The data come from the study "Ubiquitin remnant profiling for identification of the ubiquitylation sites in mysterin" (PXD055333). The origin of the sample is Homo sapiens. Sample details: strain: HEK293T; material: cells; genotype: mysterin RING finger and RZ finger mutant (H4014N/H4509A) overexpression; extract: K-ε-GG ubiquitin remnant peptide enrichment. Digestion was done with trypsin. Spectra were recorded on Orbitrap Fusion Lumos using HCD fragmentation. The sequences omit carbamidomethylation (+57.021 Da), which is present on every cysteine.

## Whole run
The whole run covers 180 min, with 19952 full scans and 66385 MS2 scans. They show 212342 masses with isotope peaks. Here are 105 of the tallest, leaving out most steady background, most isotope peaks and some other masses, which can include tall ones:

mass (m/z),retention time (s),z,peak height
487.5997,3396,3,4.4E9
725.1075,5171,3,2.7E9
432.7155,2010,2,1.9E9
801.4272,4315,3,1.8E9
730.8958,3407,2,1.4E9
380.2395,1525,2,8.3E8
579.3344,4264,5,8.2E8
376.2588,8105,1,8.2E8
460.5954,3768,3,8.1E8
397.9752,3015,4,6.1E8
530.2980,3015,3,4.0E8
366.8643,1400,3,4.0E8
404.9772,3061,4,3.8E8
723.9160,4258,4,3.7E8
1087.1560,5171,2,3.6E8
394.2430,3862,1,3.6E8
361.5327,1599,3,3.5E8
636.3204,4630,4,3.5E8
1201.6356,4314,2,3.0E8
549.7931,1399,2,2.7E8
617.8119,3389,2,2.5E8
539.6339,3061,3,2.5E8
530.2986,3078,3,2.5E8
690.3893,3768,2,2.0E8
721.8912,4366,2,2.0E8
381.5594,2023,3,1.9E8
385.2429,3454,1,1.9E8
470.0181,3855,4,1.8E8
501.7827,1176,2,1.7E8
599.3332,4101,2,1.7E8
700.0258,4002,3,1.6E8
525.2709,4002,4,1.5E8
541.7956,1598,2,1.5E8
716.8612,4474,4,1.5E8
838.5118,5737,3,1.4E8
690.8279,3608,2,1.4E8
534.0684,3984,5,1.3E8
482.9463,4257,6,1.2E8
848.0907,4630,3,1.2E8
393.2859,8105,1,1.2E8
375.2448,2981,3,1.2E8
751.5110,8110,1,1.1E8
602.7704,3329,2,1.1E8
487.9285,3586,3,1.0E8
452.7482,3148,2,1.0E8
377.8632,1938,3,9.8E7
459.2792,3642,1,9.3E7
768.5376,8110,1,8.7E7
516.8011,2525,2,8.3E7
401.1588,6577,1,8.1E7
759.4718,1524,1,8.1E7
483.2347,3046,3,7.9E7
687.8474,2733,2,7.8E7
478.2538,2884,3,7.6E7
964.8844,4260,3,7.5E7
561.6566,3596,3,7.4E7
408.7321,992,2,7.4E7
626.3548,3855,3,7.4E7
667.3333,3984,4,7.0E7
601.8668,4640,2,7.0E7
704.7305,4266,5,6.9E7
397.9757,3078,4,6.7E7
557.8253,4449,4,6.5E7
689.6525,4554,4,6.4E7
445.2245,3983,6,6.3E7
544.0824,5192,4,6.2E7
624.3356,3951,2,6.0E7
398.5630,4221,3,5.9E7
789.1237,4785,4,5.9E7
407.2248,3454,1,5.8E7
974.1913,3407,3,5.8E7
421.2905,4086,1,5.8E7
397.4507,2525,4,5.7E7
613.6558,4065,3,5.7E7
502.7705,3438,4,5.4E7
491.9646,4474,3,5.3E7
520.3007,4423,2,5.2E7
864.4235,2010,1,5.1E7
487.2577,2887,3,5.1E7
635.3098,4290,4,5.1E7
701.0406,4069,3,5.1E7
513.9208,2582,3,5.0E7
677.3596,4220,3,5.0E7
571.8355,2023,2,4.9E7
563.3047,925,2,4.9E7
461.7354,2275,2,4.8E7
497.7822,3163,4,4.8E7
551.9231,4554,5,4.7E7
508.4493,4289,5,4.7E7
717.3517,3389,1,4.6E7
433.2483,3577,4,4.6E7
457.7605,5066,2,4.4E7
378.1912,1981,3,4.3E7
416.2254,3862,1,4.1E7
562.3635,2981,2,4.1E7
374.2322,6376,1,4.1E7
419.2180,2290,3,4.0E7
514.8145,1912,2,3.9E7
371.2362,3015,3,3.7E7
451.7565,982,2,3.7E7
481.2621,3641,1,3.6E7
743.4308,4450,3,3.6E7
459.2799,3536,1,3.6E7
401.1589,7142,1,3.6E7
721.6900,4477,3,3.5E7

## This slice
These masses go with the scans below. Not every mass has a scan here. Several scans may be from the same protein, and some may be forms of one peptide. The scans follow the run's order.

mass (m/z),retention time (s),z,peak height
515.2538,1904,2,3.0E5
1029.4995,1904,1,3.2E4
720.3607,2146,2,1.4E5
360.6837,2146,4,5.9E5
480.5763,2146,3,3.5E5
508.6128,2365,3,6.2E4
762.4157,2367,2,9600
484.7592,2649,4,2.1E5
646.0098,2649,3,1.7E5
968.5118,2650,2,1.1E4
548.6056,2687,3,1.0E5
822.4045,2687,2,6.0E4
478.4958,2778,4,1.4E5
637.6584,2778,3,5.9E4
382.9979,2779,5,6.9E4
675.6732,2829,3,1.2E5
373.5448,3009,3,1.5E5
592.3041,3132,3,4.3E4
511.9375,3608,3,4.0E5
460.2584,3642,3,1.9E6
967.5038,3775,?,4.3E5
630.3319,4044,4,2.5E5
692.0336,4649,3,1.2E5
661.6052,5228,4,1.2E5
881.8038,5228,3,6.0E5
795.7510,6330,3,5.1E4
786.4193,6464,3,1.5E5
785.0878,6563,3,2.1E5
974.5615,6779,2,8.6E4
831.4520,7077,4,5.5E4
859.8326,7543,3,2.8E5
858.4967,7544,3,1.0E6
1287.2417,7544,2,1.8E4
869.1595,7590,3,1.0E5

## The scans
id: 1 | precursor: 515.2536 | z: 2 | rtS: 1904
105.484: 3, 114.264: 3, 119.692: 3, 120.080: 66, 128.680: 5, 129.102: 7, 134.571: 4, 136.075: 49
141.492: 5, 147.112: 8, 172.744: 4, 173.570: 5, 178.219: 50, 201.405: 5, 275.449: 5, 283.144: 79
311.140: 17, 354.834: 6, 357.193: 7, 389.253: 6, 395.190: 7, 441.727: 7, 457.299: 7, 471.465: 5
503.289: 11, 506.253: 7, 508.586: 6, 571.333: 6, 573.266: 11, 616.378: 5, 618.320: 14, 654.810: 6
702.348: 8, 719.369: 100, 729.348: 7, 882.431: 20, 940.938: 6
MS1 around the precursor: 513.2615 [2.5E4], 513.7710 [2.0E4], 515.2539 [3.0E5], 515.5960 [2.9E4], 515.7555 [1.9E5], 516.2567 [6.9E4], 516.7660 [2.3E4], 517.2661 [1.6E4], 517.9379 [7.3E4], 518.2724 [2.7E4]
Best hit: FYTDNK[+114.0429]K
Match confidence: high
Close rivals: none in contention
Protein: Ribosome biogenesis protein WDR12 (WDR12, Q9GZL7)
Explained peaks: 120.080 -> immonium F, 129.102 -> y1-H2O, 136.075 -> immonium Y, 147.112 -> y1, 283.144 -> a2, 311.140 -> b2, 389.253 -> y2, 441.727 -> y6++, 503.289 -> y3, 506.253 -> parent-H2O++, 573.266 -> internal TDNK[+114.0429], 618.320 -> y4, 702.348 -> y5-NH3, 719.369 -> y5, 882.431 -> y6

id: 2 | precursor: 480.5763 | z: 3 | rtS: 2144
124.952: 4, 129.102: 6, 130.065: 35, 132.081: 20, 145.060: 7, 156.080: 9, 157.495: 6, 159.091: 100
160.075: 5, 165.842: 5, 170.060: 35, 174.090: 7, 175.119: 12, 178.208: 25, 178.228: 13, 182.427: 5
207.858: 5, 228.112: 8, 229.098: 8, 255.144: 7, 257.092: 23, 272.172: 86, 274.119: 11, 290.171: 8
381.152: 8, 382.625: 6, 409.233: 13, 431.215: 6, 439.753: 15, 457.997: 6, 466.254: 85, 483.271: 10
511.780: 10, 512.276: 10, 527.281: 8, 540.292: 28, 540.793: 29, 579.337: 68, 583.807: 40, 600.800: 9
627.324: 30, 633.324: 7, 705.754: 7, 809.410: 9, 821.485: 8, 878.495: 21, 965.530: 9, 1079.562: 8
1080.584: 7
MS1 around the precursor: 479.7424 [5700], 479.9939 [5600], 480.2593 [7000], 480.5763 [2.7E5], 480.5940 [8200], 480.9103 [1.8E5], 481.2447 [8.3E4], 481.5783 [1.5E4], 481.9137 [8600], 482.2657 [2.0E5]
Best hit: WSSGGSGK[+114.0429]LGHPR
Match confidence: high
Close rivals: none in contention
Protein: Golgi to ER traffic protein 4 homolog (GET4, Q7L5D6)
Explained peaks: 145.060 -> internal SG, 159.091 -> immonium W, 175.119 -> y1, 255.144 -> y2-NH3, 272.172 -> y2, 274.119 -> b2, 290.171 -> y5++, 409.233 -> y3, 439.753 -> y7++, 466.254 -> y4, 483.271 -> y8++, 511.780 -> y9++, 540.292 -> y10++, 540.793 -> y10++ 13C, 579.337 -> y5, 583.807 -> y11++, 627.324 -> y12++, 821.485 -> y6, 878.495 -> y7, 965.530 -> y8, 1079.562 -> y10

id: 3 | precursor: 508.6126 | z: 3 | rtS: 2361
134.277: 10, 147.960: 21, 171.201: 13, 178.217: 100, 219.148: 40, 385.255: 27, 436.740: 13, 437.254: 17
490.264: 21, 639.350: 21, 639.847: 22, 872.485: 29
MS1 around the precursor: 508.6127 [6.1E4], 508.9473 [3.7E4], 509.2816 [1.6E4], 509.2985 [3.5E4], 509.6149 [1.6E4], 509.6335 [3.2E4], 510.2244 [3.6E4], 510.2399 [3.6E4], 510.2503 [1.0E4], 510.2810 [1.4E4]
Best hit: FVYK[+114.0429]HNVHPLR
Match confidence: fairly high
Close rivals: none in contention
Protein: Solute carrier family 35 member F6 (SLC35F6, Q8N357)
Explained peaks: 219.148 -> a2, 385.255 -> y3, 436.740 -> y7++, 639.350 -> y9++, 639.847 -> y9++ 13C, 872.485 -> y7

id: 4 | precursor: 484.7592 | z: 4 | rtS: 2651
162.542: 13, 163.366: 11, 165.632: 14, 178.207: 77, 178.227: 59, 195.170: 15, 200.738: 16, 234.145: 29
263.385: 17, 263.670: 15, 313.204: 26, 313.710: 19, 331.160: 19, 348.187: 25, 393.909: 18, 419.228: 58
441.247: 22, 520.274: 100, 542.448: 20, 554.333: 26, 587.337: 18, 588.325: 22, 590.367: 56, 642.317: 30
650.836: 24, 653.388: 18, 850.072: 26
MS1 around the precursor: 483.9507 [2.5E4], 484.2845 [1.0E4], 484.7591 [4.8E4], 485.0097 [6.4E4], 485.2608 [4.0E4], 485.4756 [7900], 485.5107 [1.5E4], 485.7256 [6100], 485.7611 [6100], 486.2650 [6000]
Best hit: TPK[+114.0429]IVSGKDYNVTANSK
Match confidence: fairly high
Close rivals: none in contention
Protein: L-lactate dehydrogenase A chain (LDHA, P00338)
Explained peaks: 234.145 -> y2, 331.160 -> y3-NH3, 348.187 -> y3, 419.228 -> y4, 441.247 -> b3, 520.274 -> y5, 554.333 -> b4, 642.317 -> y12++, 650.836 -> b11-NH3++

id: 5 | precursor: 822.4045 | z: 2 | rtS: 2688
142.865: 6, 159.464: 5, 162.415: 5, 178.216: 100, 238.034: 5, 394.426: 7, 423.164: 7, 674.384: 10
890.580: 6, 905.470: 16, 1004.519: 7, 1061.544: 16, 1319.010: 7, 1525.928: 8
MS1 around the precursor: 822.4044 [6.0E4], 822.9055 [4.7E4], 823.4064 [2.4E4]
Best hit: GFSQYGVSGSPTK[+114.0429]SK
Match confidence: fairly high
Close rivals: GFSQYGVSGSPTKSK[+114.0429] [very low]
Protein: GATOR2 complex protein MIOS (MIOS, Q9NXC5)
Explained peaks (first sequence): 674.384 -> y5, 905.470 -> y8, 1004.519 -> y9, 1061.544 -> y10

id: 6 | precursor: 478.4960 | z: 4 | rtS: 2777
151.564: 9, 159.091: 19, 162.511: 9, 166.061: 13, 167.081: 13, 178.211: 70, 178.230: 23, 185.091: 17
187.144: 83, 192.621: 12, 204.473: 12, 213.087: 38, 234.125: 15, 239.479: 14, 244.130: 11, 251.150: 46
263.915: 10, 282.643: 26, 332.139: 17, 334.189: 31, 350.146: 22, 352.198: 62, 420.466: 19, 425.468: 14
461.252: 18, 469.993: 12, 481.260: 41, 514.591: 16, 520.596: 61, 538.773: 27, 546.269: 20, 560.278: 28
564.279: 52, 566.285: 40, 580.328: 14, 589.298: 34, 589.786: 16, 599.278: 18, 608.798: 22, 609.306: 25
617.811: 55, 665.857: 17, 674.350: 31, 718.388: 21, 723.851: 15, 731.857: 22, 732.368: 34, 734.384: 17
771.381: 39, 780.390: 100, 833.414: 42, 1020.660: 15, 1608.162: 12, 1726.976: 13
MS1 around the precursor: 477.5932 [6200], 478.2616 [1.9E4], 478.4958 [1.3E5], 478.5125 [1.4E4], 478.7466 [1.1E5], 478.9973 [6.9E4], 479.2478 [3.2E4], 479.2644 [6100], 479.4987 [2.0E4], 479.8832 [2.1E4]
Best hit: TLHPDLGTDKDKEQWK
Match confidence: high
Close rivals: none in contention
Protein: L-lactate dehydrogenase A chain (LDHA, P00338)
Explained peaks: 159.091 -> immonium W, 185.091 -> internal PD-CO, 187.144 -> a2, 213.087 -> internal PD, 244.130 -> internal DK, 251.150 -> internal LH, 282.643 -> b5++, 334.189 -> b3-H2O, 350.146 -> internal HPD, 352.198 -> b3, 461.252 -> y3, 481.260 -> y7++, 520.596 -> y13+++, 538.773 -> y8++, 546.269 -> b5-H2O, 564.279 -> b5, 566.285 -> y14+++, 589.298 -> y9++, 608.798 -> y10-H2O++, 609.306 -> y10-H2O++ 13C, 617.811 -> y10++, 674.350 -> y11++, 718.388 -> y5, 731.857 -> y12++, 734.384 -> b7, 771.381 -> y13-H2O++, 780.390 -> y13++, 833.414 -> y6

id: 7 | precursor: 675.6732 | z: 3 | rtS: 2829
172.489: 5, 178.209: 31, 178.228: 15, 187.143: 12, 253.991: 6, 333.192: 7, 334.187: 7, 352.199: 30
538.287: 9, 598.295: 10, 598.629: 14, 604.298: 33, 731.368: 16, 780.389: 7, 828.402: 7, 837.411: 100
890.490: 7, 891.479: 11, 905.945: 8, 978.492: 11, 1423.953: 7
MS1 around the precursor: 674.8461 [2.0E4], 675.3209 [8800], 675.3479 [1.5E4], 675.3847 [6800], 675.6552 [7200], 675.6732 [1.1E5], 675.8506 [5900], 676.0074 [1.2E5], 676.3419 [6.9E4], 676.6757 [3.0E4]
Against scan 6, the neutral mass is about 114.04 Da heavier. Shared peaks include that scan's b3. Moved by the same mass, divided by the ion's charge: scan 6's y7++ to 538.287, y11++ to 731.368, y13++ to 837.411, y14+++ to 604.298.
Best hit: TLHPDLGTDK[+114.0429]DKEQWK
Match confidence: low
Close rivals: TLHPDLGTDKDK[+114.0429]EQWK [very low]
Protein: L-lactate dehydrogenase A chain (LDHA, P00338)
Explained peaks (first sequence): 187.143 -> a2, 333.192 -> y2, 334.187 -> b3-H2O, 352.199 -> b3, 538.287 -> y7++, 604.298 -> y14+++, 731.368 -> y11++, 828.402 -> y13-H2O++, 837.411 -> y13++, 905.945 -> y14++

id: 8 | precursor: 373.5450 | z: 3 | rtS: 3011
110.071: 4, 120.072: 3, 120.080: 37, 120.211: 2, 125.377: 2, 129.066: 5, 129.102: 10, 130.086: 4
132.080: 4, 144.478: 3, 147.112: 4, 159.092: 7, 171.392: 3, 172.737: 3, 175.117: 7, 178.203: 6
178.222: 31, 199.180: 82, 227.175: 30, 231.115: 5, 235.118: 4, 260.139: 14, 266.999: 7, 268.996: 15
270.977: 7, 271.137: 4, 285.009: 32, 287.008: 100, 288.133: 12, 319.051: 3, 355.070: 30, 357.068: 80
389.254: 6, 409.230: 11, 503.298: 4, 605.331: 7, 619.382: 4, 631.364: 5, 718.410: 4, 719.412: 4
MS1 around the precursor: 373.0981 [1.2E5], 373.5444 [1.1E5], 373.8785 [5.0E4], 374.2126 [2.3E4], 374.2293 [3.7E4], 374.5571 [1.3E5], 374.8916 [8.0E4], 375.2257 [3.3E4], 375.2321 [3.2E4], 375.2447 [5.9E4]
Best hit: TWLLSEK[+114.0429]K
Match confidence: medium
Close rivals: none in contention
Protein: Protein kish-B (TMEM167B, Q9NRX6), if the peptide is right
Explained peaks: 129.102 -> y1-H2O, 130.086 -> y1-NH3, 147.112 -> y1, 159.092 -> immonium W, 260.139 -> a2, 288.133 -> b2, 389.254 -> y2, 605.331 -> y4, 718.410 -> y5

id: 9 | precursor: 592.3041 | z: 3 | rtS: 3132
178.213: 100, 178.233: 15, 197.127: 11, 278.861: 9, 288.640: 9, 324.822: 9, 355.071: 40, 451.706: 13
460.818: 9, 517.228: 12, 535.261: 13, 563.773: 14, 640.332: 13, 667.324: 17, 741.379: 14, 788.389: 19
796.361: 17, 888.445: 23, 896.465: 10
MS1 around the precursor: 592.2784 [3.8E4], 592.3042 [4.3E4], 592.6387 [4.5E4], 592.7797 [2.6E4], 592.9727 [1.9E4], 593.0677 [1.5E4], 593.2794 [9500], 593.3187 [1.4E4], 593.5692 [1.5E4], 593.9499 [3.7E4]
Best hit: NK[+114.0429]SSASVVFTTYTQK
Match confidence: fairly high
Close rivals: none in contention
Protein: Golgi to ER traffic protein 4 homolog (GET4, Q7L5D6)
Explained peaks: 640.332 -> y5, 741.379 -> y6, 788.389 -> b7, 888.445 -> y7

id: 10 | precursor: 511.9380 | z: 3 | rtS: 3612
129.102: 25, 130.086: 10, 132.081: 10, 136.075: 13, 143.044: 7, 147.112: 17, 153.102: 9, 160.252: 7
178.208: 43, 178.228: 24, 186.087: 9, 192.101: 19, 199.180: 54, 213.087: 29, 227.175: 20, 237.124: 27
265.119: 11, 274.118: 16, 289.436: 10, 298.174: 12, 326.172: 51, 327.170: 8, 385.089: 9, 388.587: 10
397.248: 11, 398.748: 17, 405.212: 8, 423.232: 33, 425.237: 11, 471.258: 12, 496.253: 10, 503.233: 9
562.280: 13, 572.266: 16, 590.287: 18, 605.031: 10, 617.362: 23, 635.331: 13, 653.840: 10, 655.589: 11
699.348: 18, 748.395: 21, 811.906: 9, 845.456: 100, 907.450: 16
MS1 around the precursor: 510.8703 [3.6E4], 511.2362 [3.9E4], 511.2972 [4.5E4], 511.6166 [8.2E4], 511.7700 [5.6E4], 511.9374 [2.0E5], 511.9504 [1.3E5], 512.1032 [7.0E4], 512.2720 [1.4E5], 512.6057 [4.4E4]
Best hit: YTPDIVPMEK[+114.0429]VK
Match confidence: high
Close rivals: none in contention
Protein: GATOR2 complex protein MIOS (MIOS, Q9NXC5)
Explained peaks: 129.102 -> y1-H2O, 130.086 -> y1-NH3, 136.075 -> immonium Y, 147.112 -> y1, 237.124 -> a2, 265.119 -> b2, 326.172 -> internal PDI, 423.232 -> y6++, 425.237 -> internal PDIV, 471.258 -> internal EK[+114.0429]V, 572.266 -> b5-H2O, 590.287 -> b5, 617.362 -> y4, 699.348 -> internal PMEK[+114.0429]V, 748.395 -> y5, 845.456 -> y6

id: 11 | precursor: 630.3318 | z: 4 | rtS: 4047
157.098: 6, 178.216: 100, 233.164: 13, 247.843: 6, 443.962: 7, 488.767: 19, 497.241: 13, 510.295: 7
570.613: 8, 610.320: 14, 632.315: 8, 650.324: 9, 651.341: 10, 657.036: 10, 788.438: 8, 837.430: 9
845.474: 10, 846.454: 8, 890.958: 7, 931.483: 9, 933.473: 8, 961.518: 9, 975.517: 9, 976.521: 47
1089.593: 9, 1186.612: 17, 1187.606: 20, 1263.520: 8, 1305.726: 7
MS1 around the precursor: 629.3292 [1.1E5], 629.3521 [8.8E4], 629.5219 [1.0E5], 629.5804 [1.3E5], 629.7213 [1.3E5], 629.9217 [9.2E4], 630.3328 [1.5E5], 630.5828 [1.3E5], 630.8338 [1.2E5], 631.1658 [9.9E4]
Best hit: GIPHSASPVSPDGVQIPLK[+114.0429]EYGR
Match confidence: fairly high
Close rivals: none in contention
Protein: Inactive rhomboid protein 2 (RHBDF2, Q6PJF5)
Explained peaks: 488.767 -> y7++, 610.320 -> internal PDGVQI, 632.315 -> b7-H2O, 650.324 -> b7, 651.341 -> b14++, 846.454 -> b9, 933.473 -> b10, 976.521 -> y7, 1089.593 -> y8

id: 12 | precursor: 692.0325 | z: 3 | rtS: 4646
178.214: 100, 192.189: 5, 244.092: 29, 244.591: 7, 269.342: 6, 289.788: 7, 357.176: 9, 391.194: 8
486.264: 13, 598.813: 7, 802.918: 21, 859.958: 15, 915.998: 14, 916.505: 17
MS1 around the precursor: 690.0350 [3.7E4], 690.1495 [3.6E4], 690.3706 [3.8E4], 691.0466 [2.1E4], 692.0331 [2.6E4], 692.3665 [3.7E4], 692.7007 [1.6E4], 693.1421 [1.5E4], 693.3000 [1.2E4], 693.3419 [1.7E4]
Best hit: DQLIYNLLKEEQTPQNK
Match confidence: fairly high
Close rivals: none in contention
Protein: L-lactate dehydrogenase A chain (LDHA, P00338)
Explained peaks: 244.092 -> b2, 357.176 -> b3, 391.194 -> internal IYN, 486.264 -> y4, 598.813 -> y10-H2O++, 802.918 -> y13++, 915.998 -> y15++, 916.505 -> y15++ 13C

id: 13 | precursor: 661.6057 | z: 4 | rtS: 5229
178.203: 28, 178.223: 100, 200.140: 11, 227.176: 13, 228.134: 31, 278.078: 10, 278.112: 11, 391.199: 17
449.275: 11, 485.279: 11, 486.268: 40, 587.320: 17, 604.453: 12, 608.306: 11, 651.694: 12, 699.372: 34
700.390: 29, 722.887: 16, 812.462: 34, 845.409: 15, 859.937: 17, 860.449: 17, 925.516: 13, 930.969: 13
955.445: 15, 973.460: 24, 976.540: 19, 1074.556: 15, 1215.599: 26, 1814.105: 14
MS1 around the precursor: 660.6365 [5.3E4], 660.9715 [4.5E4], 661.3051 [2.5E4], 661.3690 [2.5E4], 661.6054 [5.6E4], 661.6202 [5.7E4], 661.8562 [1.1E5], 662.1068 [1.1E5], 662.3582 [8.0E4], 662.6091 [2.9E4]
Best hit: [+42.0106]-ATLKDQLIYNLLK[+114.0429]EEQTPQNK
Match confidence: fairly high
Close rivals: none in contention
Protein: L-lactate dehydrogenase A chain (LDHA, P00338)
Explained peaks: 391.199 -> internal IYN, 486.268 -> y4, 587.320 -> y5, 608.306 -> y9++, 699.372 -> b6, 812.462 -> b7, 859.937 -> y13++, 955.445 -> y8-H2O, 973.460 -> y8, 1215.599 -> y9

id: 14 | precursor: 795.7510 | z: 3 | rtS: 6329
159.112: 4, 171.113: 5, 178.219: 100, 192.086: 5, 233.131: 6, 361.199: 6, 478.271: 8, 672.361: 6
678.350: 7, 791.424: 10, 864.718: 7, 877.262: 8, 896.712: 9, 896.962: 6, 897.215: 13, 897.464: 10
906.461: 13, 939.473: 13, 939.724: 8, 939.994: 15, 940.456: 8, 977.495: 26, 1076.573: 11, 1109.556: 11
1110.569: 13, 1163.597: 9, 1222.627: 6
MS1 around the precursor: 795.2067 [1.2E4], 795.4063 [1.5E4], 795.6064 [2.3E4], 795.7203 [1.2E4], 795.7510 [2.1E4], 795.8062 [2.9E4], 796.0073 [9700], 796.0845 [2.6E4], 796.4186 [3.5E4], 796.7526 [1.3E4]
Best hit: LKGYTSW[+31.9898]AIGLSVADLAESIMK
Match confidence: very low
Close rivals: none in contention
Protein: L-lactate dehydrogenase A chain (LDHA, P00338), if the peptide is right
Explained peaks: 478.271 -> y4, 678.350 -> y6, 791.424 -> y7, 906.461 -> y8, 939.473 -> b8, 977.495 -> y9, 1076.573 -> y10, 1109.556 -> b10, 1110.569 -> b10 13C, 1163.597 -> y11, 1222.627 -> b11

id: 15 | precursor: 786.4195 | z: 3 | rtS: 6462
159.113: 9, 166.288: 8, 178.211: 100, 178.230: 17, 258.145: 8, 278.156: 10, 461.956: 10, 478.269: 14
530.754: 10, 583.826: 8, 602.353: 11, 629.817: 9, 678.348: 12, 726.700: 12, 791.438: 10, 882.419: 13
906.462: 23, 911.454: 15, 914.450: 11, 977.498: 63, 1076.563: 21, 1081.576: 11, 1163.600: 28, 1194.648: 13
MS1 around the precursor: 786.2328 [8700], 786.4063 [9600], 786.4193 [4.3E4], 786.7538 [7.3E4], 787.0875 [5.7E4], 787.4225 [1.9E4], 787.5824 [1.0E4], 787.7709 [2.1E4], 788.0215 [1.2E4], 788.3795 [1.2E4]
Best hit: LKGYTSW[+3.9949]AIGLSVADLAESIMK
Match confidence: very low
Close rivals: none in contention
Protein: L-lactate dehydrogenase A chain (LDHA, P00338), if the peptide is right
Explained peaks: 258.145 -> internal GLS, 278.156 -> y2, 478.269 -> y4, 678.348 -> y6, 791.438 -> y7, 906.462 -> y8, 911.454 -> b8, 977.498 -> y9, 1076.563 -> y10, 1081.576 -> b10, 1163.600 -> y11, 1194.648 -> b11

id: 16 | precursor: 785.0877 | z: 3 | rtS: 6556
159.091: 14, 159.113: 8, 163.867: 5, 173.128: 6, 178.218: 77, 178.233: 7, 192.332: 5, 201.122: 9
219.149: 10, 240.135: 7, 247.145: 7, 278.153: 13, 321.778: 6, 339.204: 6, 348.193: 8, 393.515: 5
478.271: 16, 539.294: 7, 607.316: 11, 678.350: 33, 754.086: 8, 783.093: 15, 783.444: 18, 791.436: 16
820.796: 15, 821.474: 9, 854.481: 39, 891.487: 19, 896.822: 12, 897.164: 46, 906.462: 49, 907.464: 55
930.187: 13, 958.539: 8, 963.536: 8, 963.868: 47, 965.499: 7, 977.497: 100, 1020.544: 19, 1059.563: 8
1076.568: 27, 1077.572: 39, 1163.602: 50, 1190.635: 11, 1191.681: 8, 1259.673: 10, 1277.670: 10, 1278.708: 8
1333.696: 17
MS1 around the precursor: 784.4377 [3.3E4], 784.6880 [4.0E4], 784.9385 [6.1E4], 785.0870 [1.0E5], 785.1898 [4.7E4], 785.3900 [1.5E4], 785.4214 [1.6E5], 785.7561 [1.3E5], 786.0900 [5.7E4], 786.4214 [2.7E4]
Best hit: LKGYTSWAIGLSVADLAESIMK
Match confidence: high
Close rivals: none in contention
Protein: L-lactate dehydrogenase A chain (LDHA, P00338)
Explained peaks: 159.091 -> immonium W, 173.128 -> internal LS-CO, 201.122 -> internal LS, 278.153 -> y2, 478.271 -> y4, 539.294 -> b10++, 607.316 -> y5, 678.350 -> y6, 791.436 -> y7, 906.462 -> y8, 907.464 -> b8, 977.497 -> y9, 1020.544 -> b9, 1059.563 -> b10-H2O, 1076.568 -> y10, 1077.572 -> b10, 1163.602 -> y11, 1259.673 -> b12-H2O, 1333.696 -> y13

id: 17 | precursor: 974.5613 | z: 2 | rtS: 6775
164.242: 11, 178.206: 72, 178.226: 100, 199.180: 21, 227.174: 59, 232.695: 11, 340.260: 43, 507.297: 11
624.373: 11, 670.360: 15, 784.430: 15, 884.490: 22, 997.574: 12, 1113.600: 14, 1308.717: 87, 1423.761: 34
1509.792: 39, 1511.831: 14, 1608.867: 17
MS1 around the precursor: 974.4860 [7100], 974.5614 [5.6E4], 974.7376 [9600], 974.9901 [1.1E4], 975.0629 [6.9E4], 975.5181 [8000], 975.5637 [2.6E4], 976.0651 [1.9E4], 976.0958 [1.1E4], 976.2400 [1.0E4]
Best hit: LLIVSNPVDILTYVAW[+3.9949]K
Match confidence: fairly high
Close rivals: none in contention
Protein: L-lactate dehydrogenase A chain (LDHA, P00338) (or a close relative)
Explained peaks: 199.180 -> a2, 227.174 -> b2, 340.260 -> b3, 507.297 -> y4, 670.360 -> y5, 884.490 -> y7, 997.574 -> y8, 1308.717 -> y11, 1509.792 -> y13, 1608.867 -> y14

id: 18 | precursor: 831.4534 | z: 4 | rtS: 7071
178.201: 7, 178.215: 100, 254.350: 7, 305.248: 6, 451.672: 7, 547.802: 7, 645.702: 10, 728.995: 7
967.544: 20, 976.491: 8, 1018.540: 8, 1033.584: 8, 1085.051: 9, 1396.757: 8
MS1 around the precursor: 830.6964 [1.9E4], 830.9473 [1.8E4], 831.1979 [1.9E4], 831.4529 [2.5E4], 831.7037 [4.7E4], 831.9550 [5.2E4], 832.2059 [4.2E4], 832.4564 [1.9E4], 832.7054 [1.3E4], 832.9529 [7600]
Best hit: YSPNCKLLIVSNPVDILTYVAWKISGFPK
Match confidence: low
Close rivals: none in contention
Protein: L-lactate dehydrogenase A chain (LDHA, P00338), if the peptide is right
Explained peaks: 967.544 -> y17++, 976.491 -> b8, 1033.584 -> y9, 1396.757 -> y12

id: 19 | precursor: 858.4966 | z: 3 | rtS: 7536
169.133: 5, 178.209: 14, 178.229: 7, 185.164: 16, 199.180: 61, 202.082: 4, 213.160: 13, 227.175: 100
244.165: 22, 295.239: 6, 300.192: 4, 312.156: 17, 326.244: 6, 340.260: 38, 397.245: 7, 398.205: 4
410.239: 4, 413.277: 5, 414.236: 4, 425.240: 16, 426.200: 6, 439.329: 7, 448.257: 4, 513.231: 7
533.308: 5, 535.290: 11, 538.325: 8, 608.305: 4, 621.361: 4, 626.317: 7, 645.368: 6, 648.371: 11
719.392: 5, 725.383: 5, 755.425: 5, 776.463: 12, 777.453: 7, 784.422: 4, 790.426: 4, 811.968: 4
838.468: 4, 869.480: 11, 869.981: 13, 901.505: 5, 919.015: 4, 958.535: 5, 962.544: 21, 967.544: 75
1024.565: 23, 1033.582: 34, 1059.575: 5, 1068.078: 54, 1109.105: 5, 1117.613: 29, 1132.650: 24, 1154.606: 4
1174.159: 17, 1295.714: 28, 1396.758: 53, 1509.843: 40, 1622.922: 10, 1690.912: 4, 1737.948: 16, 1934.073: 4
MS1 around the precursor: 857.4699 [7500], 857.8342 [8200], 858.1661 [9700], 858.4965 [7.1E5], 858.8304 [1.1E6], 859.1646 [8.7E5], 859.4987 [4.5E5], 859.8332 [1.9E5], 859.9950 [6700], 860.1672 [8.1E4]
Against scan 17, this peptide measures about 625.36 Da heavier. Recurring here: that scan's b2 and b3. Moved by the same mass: scan 17's y4 to 1132.650 (y10 here), y5 to 1295.714 (y11 here), y7 to 1509.843 (y13 here), y8 to 1622.922 (y14 here), y11 to 1934.073 (y17 here).
Best hit: LLIVSNPVDILTYVAWKISGFPK
Match confidence: high
Close rivals: none in contention
Protein: L-lactate dehydrogenase A chain (LDHA, P00338)
Explained peaks: 185.164 -> internal IV-CO, 199.180 -> a2, 202.082 -> internal SN, 213.160 -> internal IV, 227.175 -> b2, 244.165 -> y2, 300.192 -> internal IVS, 312.156 -> internal PVD, 326.244 -> internal LIV, 340.260 -> b3, 398.205 -> internal VSNP, 413.277 -> internal LIVS, 414.236 -> internal IVSN, 425.240 -> internal PVDI, 426.200 -> internal NPVD, 439.329 -> b4, 448.257 -> y4, 535.290 -> y5, 538.325 -> internal PVDIL, 648.371 -> y6, 755.425 -> y13++, 776.463 -> y7, 811.968 -> y14++, 869.480 -> y15++, 869.981 -> y15++ 13C, 919.015 -> y16++, 958.535 -> y17-H2O++, 962.544 -> y8, 967.544 -> y17++, 1024.565 -> y18++, 1033.582 -> y9, 1059.575 -> y19-NH3++, 1068.078 -> y19++, 1109.105 -> y20-NH3++, 1117.613 -> y20++, 1132.650 -> y10, 1174.159 -> y21++, 1295.714 -> y11, 1396.758 -> y12, 1509.843 -> y13, 1622.922 -> y14, 1737.948 -> y15, 1934.073 -> y17

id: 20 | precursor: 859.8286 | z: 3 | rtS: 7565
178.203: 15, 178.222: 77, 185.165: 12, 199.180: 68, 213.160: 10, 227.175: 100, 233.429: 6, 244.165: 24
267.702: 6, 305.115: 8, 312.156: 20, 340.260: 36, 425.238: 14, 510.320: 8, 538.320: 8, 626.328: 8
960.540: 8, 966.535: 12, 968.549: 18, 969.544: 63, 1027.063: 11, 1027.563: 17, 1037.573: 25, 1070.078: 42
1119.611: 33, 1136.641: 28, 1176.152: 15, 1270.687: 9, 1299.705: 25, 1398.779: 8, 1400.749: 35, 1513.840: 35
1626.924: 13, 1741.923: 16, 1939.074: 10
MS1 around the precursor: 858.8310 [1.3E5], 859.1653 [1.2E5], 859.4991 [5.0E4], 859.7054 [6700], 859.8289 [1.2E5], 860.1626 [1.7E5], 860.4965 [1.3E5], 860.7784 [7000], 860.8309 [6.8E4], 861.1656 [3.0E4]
Relative to scan 19, the neutral mass is about 4.00 Da heavier. Recurring here: scan 19's b2, b3 and y2. Shifted by that mass: scan 19's y8 to 966.535, y9 to 1037.573, y10 to 1136.641, y11 to 1299.705, y12 to 1400.749.
Best hit: LLIVSNPVDILTYVAW[+3.9949]KISGFPK
Match confidence: fairly high
Close rivals: none in contention
Protein: L-lactate dehydrogenase A chain (LDHA, P00338)
Explained peaks: 185.165 -> internal IV-CO, 199.180 -> a2, 213.160 -> internal IV, 227.175 -> b2, 244.165 -> y2, 312.156 -> internal PVD, 340.260 -> b3, 425.238 -> internal PVDI, 538.320 -> internal PVDIL, 960.540 -> y17-H2O++, 966.535 -> y8, 969.544 -> y17++, 1037.573 -> y9, 1070.078 -> y19++, 1119.611 -> y20++, 1136.641 -> y10, 1176.152 -> y21++, 1299.705 -> y11, 1400.749 -> y12, 1513.840 -> y13, 1626.924 -> y14

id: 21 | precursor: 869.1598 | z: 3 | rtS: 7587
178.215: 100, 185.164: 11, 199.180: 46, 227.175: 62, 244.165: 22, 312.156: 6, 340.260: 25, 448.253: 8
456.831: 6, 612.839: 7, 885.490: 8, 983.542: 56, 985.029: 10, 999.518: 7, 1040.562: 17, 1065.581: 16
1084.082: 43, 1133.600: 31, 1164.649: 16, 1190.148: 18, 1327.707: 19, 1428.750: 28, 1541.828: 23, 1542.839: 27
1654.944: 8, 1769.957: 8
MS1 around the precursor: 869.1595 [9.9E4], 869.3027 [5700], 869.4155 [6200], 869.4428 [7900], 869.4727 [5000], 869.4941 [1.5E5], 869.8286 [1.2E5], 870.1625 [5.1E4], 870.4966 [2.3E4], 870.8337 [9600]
Compared with scan 19, this peptide measures about 31.99 Da heavier. Recurring here: scan 19's b2, b3, y2 and y4. Moved by the same mass: scan 19's y9 to 1065.581, y10 to 1164.649, y11 to 1327.707, y12 to 1428.750, y13 to 1541.828.
Best hit: LLIVSNPVDILTYVAW[+31.9898]KISGFPK
Match confidence: fairly high
Close rivals: none in contention
Protein: L-lactate dehydrogenase A chain (LDHA, P00338)
Explained peaks: 199.180 -> a2, 227.175 -> b2, 244.165 -> y2, 312.156 -> internal PVD, 340.260 -> b3, 448.253 -> y4, 885.490 -> y15++, 983.542 -> y17++, 1040.562 -> y18++, 1065.581 -> y9, 1084.082 -> y19++, 1133.600 -> y20++, 1164.649 -> y10, 1190.148 -> y21++, 1327.707 -> y11, 1428.750 -> y12, 1541.828 -> y13, 1542.839 -> y13 13C, 1654.944 -> y14, 1769.957 -> y15

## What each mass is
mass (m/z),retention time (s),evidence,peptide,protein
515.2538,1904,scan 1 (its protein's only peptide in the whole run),FYTDNK[+114.0429]K,WDR12 (rests on one peptide)
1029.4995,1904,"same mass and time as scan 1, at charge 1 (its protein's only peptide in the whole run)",FYTDNK[+114.0429]K,WDR12 (rests on one peptide)
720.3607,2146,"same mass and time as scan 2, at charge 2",WSSGGSGK[+114.0429]LGHPR,GET4
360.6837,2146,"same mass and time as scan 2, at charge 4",WSSGGSGK[+114.0429]LGHPR,GET4
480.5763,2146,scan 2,WSSGGSGK[+114.0429]LGHPR,GET4
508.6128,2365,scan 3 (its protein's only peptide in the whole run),FVYK[+114.0429]HNVHPLR,SLC35F6 (rests on one peptide)
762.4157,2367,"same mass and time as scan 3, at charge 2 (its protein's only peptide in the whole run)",FVYK[+114.0429]HNVHPLR,SLC35F6 (rests on one peptide)
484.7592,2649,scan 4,TPK[+114.0429]IVSGKDYNVTANSK,LDHA
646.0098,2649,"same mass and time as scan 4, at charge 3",TPK[+114.0429]IVSGKDYNVTANSK,LDHA
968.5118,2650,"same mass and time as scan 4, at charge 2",TPK[+114.0429]IVSGKDYNVTANSK,LDHA
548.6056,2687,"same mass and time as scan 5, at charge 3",GFSQYGVSGSPTK[+114.0429]SK (site uncertain),MIOS
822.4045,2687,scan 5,GFSQYGVSGSPTK[+114.0429]SK (site uncertain),MIOS
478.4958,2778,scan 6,TLHPDLGTDKDKEQWK,LDHA
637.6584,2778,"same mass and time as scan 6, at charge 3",TLHPDLGTDKDKEQWK,LDHA
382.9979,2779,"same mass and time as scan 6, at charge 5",TLHPDLGTDKDKEQWK,LDHA
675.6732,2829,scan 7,TLHPDLGTDK[+114.0429]DKEQWK (site uncertain),LDHA
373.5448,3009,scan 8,TWLLSEK[+114.0429]K (uncertain),"TMEM167B, if the peptide is right"
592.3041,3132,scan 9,NK[+114.0429]SSASVVFTTYTQK,GET4
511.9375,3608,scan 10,YTPDIVPMEK[+114.0429]VK,MIOS
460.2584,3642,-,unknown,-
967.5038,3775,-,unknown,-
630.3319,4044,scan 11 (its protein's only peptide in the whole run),GIPHSASPVSPDGVQIPLK[+114.0429]EYGR,RHBDF2 (rests on one peptide)
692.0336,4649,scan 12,DQLIYNLLKEEQTPQNK,LDHA
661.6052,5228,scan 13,[+42.0106]-ATLKDQLIYNLLK[+114.0429]EEQTPQNK,LDHA
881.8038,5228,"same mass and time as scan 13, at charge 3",[+42.0106]-ATLKDQLIYNLLK[+114.0429]EEQTPQNK,LDHA
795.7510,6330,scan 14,LKGYTSW[+31.9898]AIGLSVADLAESIMK (only a guess),"LDHA, if the peptide is right"
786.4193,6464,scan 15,LKGYTSW[+3.9949]AIGLSVADLAESIMK (only a guess),"LDHA, if the peptide is right"
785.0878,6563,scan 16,LKGYTSWAIGLSVADLAESIMK,LDHA
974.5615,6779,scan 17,LLIVSNPVDILTYVAW[+3.9949]K,LDHA (or a close relative)
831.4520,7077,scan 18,YSPNCKLLIVSNPVDILTYVAWKISGFPK (uncertain),"LDHA, if the peptide is right"
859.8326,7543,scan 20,LLIVSNPVDILTYVAW[+3.9949]KISGFPK,LDHA
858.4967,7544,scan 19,LLIVSNPVDILTYVAWKISGFPK,LDHA
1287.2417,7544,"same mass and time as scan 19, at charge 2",LLIVSNPVDILTYVAWKISGFPK,LDHA
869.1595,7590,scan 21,LLIVSNPVDILTYVAW[+31.9898]KISGFPK,LDHA

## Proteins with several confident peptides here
- Scans 2 and 9: 2 peptides of Golgi to ER traffic protein 4 homolog (GET4, Q7L5D6). These scans cover residues 132-144 and 208-222 of its 327 residues.
- Scans 4, 6, 7, 12, 13, 16, 17, 19, 20 and 21: 7 peptides of L-lactate dehydrogenase A chain (LDHA, P00338). These scans cover residues 2-22, 74-90, 133-155, 213-228 and 244-265 of its 332 residues. 1 of the peptides could also come from a close relative. Scans 14, 15 and 18 may belong here too.
- Scans 5 and 10: 2 peptides of GATOR2 complex protein MIOS (MIOS, Q9NXC5). These scans cover residues 151-162 and 757-771 of its 875 residues.